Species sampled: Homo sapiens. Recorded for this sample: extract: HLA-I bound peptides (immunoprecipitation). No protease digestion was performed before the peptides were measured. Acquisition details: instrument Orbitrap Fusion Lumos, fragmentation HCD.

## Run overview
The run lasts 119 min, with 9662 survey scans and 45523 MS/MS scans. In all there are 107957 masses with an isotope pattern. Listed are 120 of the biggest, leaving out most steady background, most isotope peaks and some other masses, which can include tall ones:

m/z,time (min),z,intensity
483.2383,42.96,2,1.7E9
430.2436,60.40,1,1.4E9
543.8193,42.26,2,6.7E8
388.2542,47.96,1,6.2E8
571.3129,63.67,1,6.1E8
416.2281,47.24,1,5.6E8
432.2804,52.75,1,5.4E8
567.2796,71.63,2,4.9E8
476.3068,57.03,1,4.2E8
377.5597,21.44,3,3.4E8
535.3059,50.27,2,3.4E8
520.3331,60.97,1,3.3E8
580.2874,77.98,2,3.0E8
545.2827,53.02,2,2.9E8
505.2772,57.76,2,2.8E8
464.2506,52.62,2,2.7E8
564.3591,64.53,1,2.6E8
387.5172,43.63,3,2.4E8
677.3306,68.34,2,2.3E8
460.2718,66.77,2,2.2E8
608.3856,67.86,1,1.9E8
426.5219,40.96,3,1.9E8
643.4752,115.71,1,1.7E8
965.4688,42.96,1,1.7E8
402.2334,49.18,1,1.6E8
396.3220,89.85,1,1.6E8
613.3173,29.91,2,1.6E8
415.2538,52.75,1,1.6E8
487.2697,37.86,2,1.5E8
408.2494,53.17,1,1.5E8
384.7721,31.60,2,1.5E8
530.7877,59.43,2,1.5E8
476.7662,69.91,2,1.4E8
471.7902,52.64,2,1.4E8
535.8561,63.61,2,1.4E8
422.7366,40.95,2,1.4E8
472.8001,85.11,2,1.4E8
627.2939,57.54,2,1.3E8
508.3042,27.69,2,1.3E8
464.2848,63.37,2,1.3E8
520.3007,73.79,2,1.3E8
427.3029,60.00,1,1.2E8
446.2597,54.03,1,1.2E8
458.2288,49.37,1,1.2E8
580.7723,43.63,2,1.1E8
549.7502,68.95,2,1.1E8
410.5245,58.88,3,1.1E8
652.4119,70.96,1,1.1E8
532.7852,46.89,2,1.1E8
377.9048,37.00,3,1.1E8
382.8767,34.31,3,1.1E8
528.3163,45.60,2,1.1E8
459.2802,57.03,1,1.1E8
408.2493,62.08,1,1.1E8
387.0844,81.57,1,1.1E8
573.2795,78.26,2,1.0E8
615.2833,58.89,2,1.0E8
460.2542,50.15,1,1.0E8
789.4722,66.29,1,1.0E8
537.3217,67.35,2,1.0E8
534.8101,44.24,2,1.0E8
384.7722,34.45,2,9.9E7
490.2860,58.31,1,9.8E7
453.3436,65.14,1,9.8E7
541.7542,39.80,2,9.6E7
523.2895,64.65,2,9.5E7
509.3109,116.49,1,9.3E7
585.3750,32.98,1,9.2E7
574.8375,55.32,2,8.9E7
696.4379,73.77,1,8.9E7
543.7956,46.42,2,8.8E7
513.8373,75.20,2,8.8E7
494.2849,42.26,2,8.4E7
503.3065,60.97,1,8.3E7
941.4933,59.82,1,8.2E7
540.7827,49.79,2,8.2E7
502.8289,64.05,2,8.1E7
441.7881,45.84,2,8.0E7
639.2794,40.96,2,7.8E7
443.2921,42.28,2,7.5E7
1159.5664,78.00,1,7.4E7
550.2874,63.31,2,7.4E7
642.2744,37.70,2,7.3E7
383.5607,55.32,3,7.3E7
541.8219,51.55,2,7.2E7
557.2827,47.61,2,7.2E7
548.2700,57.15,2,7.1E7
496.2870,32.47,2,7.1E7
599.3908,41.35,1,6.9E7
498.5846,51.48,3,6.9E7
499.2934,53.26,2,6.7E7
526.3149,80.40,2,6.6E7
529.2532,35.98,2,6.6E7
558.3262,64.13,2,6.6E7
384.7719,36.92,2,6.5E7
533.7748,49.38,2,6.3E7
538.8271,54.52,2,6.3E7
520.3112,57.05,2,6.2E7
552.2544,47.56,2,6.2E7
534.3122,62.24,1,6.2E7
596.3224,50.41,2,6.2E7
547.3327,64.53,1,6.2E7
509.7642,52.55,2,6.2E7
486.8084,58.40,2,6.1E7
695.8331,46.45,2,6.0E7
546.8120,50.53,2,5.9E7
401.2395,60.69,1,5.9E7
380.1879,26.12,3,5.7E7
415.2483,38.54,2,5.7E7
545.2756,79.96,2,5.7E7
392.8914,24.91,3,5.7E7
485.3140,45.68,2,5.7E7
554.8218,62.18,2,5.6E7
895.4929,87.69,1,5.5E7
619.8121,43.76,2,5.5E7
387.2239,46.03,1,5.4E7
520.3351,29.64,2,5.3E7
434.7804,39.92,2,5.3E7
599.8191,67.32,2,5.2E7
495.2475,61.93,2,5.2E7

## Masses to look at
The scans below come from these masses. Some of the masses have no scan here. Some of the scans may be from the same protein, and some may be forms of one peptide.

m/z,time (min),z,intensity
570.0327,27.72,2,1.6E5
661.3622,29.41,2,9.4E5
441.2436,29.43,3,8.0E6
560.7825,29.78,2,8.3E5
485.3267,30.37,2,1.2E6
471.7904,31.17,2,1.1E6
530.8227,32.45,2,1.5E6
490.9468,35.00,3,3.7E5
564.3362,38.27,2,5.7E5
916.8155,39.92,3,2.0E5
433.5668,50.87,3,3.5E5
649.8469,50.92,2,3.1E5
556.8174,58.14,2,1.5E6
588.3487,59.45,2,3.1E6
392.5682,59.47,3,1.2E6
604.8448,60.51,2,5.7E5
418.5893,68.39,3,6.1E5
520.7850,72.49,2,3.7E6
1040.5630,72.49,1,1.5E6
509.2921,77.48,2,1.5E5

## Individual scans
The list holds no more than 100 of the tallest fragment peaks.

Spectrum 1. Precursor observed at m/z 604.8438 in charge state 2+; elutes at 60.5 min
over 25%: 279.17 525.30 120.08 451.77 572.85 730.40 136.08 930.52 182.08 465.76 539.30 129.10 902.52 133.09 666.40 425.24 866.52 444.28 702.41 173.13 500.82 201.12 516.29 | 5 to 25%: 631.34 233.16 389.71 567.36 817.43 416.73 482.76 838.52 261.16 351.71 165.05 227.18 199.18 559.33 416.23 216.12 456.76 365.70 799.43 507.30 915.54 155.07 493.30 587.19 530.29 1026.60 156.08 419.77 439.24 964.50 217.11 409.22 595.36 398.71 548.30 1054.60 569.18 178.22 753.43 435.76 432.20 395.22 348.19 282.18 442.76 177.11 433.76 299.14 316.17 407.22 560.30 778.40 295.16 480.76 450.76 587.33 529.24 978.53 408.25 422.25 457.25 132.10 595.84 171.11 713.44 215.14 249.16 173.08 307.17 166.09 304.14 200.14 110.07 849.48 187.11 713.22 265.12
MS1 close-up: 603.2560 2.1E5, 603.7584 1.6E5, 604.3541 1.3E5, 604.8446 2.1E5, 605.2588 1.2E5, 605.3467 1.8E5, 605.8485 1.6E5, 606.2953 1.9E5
Annotated peaks:
132.10	y1+
279.17	y2+
304.14	b2+
432.20	b3+
560.30	b4+
631.34	b5+
316.17	b5++
730.40	b6+
365.70	b6++
817.43	b7+
409.22	b7++
930.52	b8+
465.76	b8++
539.30	b9++
261.16	y2-H2O+
307.17	b5-H2O++
666.40	b6-CH4SO+
753.43	b7-CH4SO+
799.43	b7-H2O+
866.52	b8-CH4SO+
456.76	b8-H2O++
457.25	b8-NH3++
530.29	b9-H2O++
702.41	a6+
902.52	a8+
572.85	prec-CH4SO++
595.84	prec-H2O++
348.19	internal SLF
120.08	imm. F
Suggested sequence: M[+15.9949]RQKAVSLFL
Match confidence: high
Could also be: none
Source protein: Interferon alpha-inducible protein 6 (IFI6, P09912)

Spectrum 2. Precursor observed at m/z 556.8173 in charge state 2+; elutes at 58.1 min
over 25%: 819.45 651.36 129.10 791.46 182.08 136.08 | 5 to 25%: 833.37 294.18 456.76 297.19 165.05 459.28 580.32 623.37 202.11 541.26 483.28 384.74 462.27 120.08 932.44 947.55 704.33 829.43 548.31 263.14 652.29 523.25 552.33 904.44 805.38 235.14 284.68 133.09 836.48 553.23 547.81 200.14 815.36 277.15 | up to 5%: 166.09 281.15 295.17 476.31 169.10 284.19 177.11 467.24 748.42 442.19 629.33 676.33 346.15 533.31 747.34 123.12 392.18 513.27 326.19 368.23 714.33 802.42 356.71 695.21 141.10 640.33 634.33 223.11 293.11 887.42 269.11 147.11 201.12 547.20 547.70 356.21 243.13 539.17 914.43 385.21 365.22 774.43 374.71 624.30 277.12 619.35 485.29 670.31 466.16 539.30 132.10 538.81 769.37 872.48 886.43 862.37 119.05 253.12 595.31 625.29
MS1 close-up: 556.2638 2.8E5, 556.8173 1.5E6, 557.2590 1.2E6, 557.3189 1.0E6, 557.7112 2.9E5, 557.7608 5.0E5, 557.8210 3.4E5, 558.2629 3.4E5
Annotated peaks:
166.09	y1+
294.18	y2+
365.22	y3+
462.27	y4+
533.31	y5+
467.24	b3+
580.32	b4+
651.36	b5+
326.19	b5++
748.42	b6+
374.71	b6++
819.45	b7+
947.55	b8+
277.15	y2-NH3+
634.33	b5-NH3+
802.42	b7-NH3+
552.33	a4+
623.37	a5+
791.46	a7+
547.81	prec-H2O++
548.31	prec-NH3++
297.19	internal PAK
368.23	internal APAK
120.08	imm. F
136.08	imm. Y
Suggested sequence: RYFIAPAKF
Match confidence: high
Could also be: none
Source protein: Laminin subunit gamma-1 (LAMC1, P11047)

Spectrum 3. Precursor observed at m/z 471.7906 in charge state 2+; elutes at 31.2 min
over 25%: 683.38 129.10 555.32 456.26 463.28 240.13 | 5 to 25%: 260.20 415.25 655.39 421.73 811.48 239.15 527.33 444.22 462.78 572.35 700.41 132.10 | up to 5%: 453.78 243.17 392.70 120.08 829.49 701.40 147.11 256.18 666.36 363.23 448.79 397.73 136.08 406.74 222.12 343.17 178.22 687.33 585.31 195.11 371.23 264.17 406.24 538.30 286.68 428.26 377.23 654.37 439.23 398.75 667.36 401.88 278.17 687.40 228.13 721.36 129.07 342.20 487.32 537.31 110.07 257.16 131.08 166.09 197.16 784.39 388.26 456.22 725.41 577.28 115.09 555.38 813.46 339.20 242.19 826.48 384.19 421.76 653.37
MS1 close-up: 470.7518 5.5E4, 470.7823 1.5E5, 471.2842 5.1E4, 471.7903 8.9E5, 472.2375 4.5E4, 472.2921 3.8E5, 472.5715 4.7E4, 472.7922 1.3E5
Annotated peaks:
132.10	y1+
260.20	y2+
388.26	y3+
487.32	y4+
687.40	y6+
256.18	b2+
456.26	b4+
555.32	b5+
278.17	b5++
683.38	b6+
342.20	b6++
811.48	b7+
406.24	b7++
242.19	y2-H2O+
243.17	y2-NH3+
371.23	y3-NH3+
826.48	y7-NH3+
239.15	b2-NH3+
439.23	b4-NH3+
537.31	b5-H2O+
538.30	b5-NH3+
666.36	b6-NH3+
397.73	b7-NH3++
428.26	a4+
527.33	a5+
655.39	a6+
462.78	prec-H2O++
463.28	prec-NH3++
228.13	internal VQ
257.16	internal QK
Suggested sequence: VRAEVQKL
Match confidence: high
Could also be: none
Source protein: Eukaryotic initiation factor 4A-I (EIF4A1, P60842)

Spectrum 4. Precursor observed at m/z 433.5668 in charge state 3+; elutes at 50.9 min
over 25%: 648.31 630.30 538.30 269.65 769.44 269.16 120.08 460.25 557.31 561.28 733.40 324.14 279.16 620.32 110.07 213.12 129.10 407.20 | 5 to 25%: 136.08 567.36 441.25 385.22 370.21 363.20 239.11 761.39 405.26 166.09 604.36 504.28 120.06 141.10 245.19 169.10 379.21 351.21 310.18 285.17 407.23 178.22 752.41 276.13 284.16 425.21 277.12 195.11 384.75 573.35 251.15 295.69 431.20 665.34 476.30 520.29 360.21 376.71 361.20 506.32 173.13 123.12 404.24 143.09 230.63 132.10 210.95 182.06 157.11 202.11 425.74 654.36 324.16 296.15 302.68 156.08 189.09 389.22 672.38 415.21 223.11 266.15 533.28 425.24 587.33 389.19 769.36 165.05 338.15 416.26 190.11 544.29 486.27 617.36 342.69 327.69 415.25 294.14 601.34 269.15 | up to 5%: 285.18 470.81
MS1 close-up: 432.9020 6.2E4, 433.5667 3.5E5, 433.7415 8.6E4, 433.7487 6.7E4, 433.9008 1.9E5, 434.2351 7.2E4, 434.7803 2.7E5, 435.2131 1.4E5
Annotated peaks:
132.10	y1+
269.16	y2+
370.21	y3+
441.25	y4+
538.30	y5+
269.65	y5++
285.17	b2+
561.28	b4+
648.31	b5+
761.39	b6+
251.15	y2-H2O+
520.29	y5-H2O+
415.21	b3-NH3+
630.30	b5-H2O+
404.24	a3+
533.28	a4+
620.32	a5+
733.40	a6+
407.20	internal PATH
110.07	imm. H
120.08	imm. F
Suggested sequence: RQFESLPATHI
Match confidence: high
Could also be: none
Source protein: Metastasis-associated protein MTA2 (MTA2, O94776)

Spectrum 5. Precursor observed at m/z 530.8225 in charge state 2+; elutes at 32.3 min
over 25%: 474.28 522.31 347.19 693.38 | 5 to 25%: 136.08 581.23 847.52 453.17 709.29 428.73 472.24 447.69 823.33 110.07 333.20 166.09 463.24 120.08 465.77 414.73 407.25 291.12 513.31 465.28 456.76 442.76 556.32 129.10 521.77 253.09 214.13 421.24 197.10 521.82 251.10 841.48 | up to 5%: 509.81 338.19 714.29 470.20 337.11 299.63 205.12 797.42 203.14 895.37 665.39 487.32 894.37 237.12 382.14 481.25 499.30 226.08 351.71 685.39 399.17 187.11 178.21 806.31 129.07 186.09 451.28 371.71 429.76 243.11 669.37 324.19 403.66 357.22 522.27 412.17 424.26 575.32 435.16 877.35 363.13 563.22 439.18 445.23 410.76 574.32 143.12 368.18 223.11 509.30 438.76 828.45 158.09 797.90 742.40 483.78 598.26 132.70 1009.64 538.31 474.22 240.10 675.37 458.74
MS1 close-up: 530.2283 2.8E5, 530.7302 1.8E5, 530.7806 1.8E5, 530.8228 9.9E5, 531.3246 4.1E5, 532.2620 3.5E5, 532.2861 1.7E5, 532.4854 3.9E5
Annotated peaks:
203.14	y2+
487.32	y5+
847.52	y8+
424.26	y8++
214.13	b2+
574.32	b5+
351.71	b6++
429.76	b8++
465.28	b9++
197.10	b2-NH3+
685.39	b6-NH3+
371.71	b7-NH3++
841.48	b8-NH3+
421.24	b8-NH3++
456.76	b9-NH3++
521.82	prec-H2O++
522.31	prec-NH3++
120.08	imm. F
Suggested sequence: GRFGRKGVAI
Match confidence: medium
Could also be: none
Source protein: Eukaryotic initiation factor 4A-I (EIF4A1, P60842) (or a close relative), if the peptide is right
Probable second peptide in the scan: HDEAQQNAF (2+), giving y1+ 166.09, y2+ 237.12, b2+ 253.09, b3+ 382.14, b4+ 453.17, b5+ 581.23, b6+ 709.29, b7+ 823.33, b8+ 894.37

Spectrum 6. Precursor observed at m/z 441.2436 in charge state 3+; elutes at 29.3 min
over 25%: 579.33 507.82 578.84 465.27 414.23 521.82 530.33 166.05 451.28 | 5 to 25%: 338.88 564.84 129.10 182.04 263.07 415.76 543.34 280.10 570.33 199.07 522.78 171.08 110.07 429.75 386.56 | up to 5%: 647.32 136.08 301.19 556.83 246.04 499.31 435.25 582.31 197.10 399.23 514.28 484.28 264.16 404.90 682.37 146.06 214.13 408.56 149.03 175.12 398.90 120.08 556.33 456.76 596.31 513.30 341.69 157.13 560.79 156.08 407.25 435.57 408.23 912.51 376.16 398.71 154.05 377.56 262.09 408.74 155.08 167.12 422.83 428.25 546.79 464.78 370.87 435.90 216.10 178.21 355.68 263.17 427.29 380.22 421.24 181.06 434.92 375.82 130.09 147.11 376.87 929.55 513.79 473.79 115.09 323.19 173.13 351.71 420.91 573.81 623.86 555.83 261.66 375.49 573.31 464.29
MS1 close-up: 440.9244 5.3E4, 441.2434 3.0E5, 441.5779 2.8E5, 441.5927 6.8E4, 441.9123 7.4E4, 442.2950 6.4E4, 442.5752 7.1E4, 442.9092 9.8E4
Annotated peaks:
166.05	y1+
280.10	y2+
214.13	b2+
351.71	b6++
380.22	b7++
429.75	b8++
929.55	b9+
465.27	b9++
521.82	b10++
578.84	b11++
216.10	y2-CH4SO+
262.09	y2-H2O+
263.07	y2-NH3+
376.16	y3-NH3+
197.10	b2-NH3+
421.24	b8-NH3++
912.51	b9-NH3+
456.76	b9-NH3++
513.30	b10-NH3++
570.33	b11-NH3++
120.08	imm. F
Suggested sequence: GRFGRKGVAINM[+15.9949]
Match confidence: high
Could also be: none
Source protein: Eukaryotic initiation factor 4A-I (EIF4A1, P60842)

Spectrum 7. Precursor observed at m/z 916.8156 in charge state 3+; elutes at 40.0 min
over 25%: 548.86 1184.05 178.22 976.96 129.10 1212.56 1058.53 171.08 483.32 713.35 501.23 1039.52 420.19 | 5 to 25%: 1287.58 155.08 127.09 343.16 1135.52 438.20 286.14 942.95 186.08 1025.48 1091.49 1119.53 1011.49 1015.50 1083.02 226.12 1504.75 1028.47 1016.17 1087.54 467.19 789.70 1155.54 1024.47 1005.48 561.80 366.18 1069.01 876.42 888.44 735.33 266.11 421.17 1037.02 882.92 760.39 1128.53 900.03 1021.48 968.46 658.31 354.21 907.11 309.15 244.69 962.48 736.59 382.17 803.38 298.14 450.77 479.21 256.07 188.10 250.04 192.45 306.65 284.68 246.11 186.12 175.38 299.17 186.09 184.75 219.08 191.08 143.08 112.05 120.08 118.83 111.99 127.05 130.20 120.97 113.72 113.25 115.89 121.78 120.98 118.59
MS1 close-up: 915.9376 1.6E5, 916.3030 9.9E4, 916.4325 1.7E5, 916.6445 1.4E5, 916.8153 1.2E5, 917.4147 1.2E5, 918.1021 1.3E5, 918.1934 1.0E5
Annotated peaks: no assignments
Suggested sequence: no peptide assigned

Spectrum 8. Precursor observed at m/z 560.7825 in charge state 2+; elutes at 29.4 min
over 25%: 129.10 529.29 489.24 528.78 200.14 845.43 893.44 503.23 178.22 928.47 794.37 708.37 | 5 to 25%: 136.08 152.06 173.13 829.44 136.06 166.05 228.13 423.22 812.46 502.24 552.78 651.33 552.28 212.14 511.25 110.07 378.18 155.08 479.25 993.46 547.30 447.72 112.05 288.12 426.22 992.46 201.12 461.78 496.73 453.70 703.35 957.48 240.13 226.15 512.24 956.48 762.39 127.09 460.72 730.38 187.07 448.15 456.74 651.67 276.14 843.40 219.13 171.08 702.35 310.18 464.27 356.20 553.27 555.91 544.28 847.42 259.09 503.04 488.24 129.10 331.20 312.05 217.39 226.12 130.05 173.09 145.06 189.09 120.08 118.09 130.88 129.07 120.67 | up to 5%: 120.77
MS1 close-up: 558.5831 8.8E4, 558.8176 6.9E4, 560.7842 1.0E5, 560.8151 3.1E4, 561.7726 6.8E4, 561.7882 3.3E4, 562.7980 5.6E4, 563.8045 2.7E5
Annotated peaks:
118.09	y1+
219.13	y2+
708.37	y6+
845.43	y7+
423.22	y7++
992.46	y8+
496.73	y8++
276.14	b2+
378.18	b6++
502.24	b8++
201.12	y2-H2O+
928.47	y8-CH4SO+
212.14	b2-CH4SO+
110.07	imm. H
120.08	imm. F
993.46	y8+ isotope
Suggested sequence: KM[+15.9949]HARDFTV
Match confidence: fairly high
Could also be: none
Source protein: Eukaryotic initiation factor 4A-I (EIF4A1, P60842) (or a close relative)

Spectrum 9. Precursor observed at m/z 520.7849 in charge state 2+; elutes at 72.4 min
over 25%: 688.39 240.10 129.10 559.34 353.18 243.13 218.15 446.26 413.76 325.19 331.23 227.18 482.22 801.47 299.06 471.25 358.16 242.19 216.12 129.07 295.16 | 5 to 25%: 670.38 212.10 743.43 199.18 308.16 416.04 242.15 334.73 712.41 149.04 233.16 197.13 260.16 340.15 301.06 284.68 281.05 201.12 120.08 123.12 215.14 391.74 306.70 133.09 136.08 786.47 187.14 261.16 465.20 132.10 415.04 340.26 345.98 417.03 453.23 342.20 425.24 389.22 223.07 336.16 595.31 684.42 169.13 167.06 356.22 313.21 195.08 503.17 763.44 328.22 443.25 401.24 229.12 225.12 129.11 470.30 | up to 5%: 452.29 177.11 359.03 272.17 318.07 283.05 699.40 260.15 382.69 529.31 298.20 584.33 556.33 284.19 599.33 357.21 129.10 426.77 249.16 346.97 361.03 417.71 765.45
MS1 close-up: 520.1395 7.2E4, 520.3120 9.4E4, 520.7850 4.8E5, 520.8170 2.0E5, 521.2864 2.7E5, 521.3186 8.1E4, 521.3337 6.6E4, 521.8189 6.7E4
Annotated peaks:
218.15	y2+
331.23	y3+
446.26	y4+
559.34	y5+
688.39	y6+
801.47	y7+
401.24	y7++
240.10	b2+
353.18	b3+
482.22	b4+
595.31	b5+
201.12	y2-NH3+
670.38	y6-H2O+
223.07	b2-NH3+
336.16	b3-NH3+
465.20	b4-NH3+
212.10	a2+
325.19	a3+
215.14	internal IE-CO
225.12	internal IE-H2O
229.12	internal LD
242.15	internal QI
242.19	internal LK
243.13	internal IE
340.15	internal ELD-H2O
342.20	internal LDL
356.22	internal IEL
357.21	internal DLK
358.16	internal ELD
470.30	internal LDLK
471.25	internal IELD
Suggested sequence: [-17.0265]-QQIELDLKA
Match confidence: high
Could also be: none
Source protein: Eukaryotic initiation factor 4A-I (EIF4A1, P60842)

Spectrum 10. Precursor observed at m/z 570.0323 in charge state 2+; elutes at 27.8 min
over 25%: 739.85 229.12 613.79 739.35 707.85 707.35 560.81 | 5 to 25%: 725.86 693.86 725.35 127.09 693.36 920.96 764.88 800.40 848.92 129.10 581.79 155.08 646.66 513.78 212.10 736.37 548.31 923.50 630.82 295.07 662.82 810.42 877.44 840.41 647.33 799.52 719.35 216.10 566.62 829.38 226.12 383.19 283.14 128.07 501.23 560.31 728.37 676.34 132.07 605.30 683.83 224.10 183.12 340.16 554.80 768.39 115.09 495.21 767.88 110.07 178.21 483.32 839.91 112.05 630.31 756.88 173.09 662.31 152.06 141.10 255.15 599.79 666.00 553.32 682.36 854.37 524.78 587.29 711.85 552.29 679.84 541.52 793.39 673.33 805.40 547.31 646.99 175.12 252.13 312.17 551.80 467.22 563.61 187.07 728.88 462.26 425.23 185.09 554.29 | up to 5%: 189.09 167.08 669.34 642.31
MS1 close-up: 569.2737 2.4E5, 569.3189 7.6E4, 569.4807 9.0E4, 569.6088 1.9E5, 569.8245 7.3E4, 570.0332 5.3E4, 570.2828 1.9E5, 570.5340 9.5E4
Annotated peaks: no assignments
Suggested sequence: no confident match

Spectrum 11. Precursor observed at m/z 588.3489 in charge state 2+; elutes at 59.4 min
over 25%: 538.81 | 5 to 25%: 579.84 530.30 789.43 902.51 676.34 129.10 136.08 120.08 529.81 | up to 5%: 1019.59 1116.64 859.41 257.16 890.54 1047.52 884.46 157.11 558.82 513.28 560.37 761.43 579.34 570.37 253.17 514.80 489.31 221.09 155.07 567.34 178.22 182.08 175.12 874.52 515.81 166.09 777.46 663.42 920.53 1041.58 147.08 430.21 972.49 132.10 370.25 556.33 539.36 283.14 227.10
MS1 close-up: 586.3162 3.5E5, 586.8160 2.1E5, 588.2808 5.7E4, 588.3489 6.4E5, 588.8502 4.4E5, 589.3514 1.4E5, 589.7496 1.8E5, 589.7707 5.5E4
Annotated peaks:
663.42	y5+
777.46	y6+
890.54	y7+
1019.59	y8+
513.28	b4+
676.34	b5+
789.43	b6+
902.51	b7+
529.81	b8++
257.16	y2-NH3+
370.25	y3-NH3+
1041.58	b8-NH3+
761.43	a6+
874.52	a7+
579.34	prec-H2O++
579.84	prec-NH3++
136.08	imm. Y
Suggested sequence: REINYILRV
Match confidence: high
Could also be: none
Source protein: E3 ubiquitin-protein ligase HUWE1 (HUWE1, Q7Z6Z7)

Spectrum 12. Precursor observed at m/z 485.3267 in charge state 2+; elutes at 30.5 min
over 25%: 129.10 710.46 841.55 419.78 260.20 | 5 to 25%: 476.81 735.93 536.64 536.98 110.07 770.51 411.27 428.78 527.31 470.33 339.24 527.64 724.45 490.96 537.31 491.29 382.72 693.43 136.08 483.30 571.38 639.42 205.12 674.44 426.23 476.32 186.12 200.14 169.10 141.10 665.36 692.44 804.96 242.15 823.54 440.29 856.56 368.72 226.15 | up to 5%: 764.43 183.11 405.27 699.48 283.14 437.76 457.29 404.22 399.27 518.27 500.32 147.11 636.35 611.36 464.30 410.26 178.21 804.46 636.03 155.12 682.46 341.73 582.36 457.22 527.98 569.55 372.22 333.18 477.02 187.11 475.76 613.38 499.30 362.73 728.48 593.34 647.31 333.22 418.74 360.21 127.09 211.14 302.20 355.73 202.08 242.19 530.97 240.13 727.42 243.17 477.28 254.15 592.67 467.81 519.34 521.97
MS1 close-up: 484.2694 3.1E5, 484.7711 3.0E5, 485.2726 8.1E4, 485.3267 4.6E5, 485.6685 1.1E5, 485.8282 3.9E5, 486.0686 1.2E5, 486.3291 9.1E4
Annotated peaks:
260.20	y2+
470.33	y4+
571.38	y5+
699.48	y6+
770.51	y7+
841.55	y8+
200.14	b2+
399.27	b4+
500.32	b5+
710.46	b7+
355.73	b7++
419.78	b8++
242.19	y2-H2O+
243.17	y2-NH3+
823.54	y8-H2O+
183.11	b2-NH3+
254.15	b3-NH3+
242.15	b5-NH3++
692.44	b7-H2O+
693.43	b7-NH3+
411.27	b8-NH3++
682.46	a7+
476.32	prec-H2O++
476.81	prec-NH3++
339.24	internal PLK
372.22	internal AAKT
440.29	internal KTPL
Suggested sequence: KAAKTPLKI
Match confidence: high
Could also be: none
Source protein: Metastasis-associated protein MTA2 (MTA2, O94776)

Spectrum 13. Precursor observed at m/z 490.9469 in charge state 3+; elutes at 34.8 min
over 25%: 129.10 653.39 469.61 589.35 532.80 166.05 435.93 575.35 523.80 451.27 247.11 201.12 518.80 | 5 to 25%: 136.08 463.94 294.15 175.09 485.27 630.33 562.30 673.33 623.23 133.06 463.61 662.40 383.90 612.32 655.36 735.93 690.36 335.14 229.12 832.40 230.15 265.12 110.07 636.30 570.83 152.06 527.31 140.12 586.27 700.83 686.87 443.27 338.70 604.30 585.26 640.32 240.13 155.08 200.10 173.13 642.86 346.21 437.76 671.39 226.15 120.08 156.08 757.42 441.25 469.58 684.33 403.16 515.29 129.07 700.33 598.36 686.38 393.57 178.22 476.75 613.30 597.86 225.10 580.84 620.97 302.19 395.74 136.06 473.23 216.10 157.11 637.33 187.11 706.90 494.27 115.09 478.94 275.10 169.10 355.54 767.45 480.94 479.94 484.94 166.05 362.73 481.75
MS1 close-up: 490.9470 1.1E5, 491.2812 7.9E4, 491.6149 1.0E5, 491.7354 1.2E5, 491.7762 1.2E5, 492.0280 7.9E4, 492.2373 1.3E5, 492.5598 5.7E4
Annotated peaks:
166.05	y1+
294.15	y2+
157.11	b2++
338.70	b5++
451.27	b7++
532.80	b8++
653.39	b10++
230.15	y2-CH4SO+
523.80	b8-H2O++
580.84	b9-NH3++
469.61	prec-CH4SO+++
484.94	prec-H2O+++
485.27	prec-NH3+++
136.08	imm. Y
Suggested sequence: RRYLSPKYIKM[+15.9949]
Match confidence: high
Could also be: none
Source protein: Eukaryotic initiation factor 4A-I (EIF4A1, P60842)

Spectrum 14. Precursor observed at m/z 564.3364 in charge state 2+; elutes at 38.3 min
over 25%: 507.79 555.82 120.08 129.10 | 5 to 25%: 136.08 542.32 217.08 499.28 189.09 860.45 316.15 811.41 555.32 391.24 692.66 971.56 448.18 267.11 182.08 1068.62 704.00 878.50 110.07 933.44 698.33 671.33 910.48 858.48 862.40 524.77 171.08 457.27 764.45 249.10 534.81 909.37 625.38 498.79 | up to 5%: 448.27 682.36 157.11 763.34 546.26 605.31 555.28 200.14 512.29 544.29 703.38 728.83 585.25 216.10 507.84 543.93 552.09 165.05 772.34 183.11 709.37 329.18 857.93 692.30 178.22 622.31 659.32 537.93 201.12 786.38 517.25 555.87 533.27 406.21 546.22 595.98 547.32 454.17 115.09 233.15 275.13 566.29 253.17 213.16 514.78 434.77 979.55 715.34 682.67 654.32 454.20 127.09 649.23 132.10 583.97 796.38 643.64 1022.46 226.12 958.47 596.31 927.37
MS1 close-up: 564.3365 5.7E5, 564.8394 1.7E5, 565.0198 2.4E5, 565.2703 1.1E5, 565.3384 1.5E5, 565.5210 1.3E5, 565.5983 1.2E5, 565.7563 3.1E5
Annotated peaks: no assignments
Suggested sequence: no reliable match

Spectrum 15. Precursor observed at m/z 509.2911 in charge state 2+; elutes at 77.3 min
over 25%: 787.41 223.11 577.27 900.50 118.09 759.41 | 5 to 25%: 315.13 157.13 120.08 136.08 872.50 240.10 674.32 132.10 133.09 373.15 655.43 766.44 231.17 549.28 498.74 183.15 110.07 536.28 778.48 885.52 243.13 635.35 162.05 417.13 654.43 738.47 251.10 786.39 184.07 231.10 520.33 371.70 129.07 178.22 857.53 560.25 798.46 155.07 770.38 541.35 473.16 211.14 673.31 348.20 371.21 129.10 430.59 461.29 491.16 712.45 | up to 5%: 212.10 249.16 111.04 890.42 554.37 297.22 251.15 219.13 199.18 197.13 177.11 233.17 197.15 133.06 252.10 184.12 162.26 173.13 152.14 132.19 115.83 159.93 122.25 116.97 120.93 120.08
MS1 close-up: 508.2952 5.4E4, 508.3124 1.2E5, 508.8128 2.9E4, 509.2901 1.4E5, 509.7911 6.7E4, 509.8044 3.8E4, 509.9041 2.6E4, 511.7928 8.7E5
Annotated peaks:
118.09	y1+
231.17	y2+
778.48	y7+
240.10	b2+
577.27	b5+
674.32	b6+
787.41	b7+
900.50	b8+
560.25	b5-NH3+
770.38	b7-NH3+
212.10	a2+
549.28	a5+
759.41	a7+
872.50	a8+
348.20	internal LHP
461.29	internal LHPL
110.07	imm. H
Suggested sequence: [-17.0265]-QQSLHPLLV
Match confidence: high
Could also be: none
Source protein: Peroxisomal ATPase PEX1 (PEX1, O43933)

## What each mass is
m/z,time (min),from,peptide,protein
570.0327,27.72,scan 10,unassigned,-
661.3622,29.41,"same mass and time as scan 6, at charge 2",GRFGRKGVAINM[+15.9949],EIF4A1
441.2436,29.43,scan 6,GRFGRKGVAINM[+15.9949],EIF4A1
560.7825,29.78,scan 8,KM[+15.9949]HARDFTV,EIF4A1 (or a close relative)
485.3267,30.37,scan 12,KAAKTPLKI,MTA2
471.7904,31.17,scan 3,VRAEVQKL,EIF4A1
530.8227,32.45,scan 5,GRFGRKGVAI (uncertain),"EIF4A1 (or a close relative), if the peptide is right"
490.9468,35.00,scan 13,RRYLSPKYIKM[+15.9949],EIF4A1
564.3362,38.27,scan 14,unassigned,-
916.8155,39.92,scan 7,unassigned,-
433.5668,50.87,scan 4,RQFESLPATHI,MTA2
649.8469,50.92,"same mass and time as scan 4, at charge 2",RQFESLPATHI,MTA2
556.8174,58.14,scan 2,RYFIAPAKF,LAMC1
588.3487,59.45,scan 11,REINYILRV,HUWE1
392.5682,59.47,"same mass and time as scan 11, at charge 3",REINYILRV,HUWE1
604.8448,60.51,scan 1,M[+15.9949]RQKAVSLFL,IFI6
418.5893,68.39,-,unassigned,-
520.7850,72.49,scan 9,[-17.0265]-QQIELDLKA,EIF4A1
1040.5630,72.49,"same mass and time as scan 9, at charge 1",[-17.0265]-QQIELDLKA,EIF4A1
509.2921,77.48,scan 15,[-17.0265]-QQSLHPLLV,PEX1

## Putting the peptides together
- Scans 3, 6, 8, 9 and 13: 5 peptides of Eukaryotic initiation factor 4A-I (EIF4A1, P60842). These scans cover residues 92-100, 140-147, 168-178, 291-299 and 364-375 of its 406 residues. 1 of the peptides could also come from a close relative. Scan 5 may belong here too.
- Scans 4 and 12: 2 peptides of Metastasis-associated protein MTA2 (MTA2, O94776). These scans cover residues 92-102 and 501-509 of its 668 residues.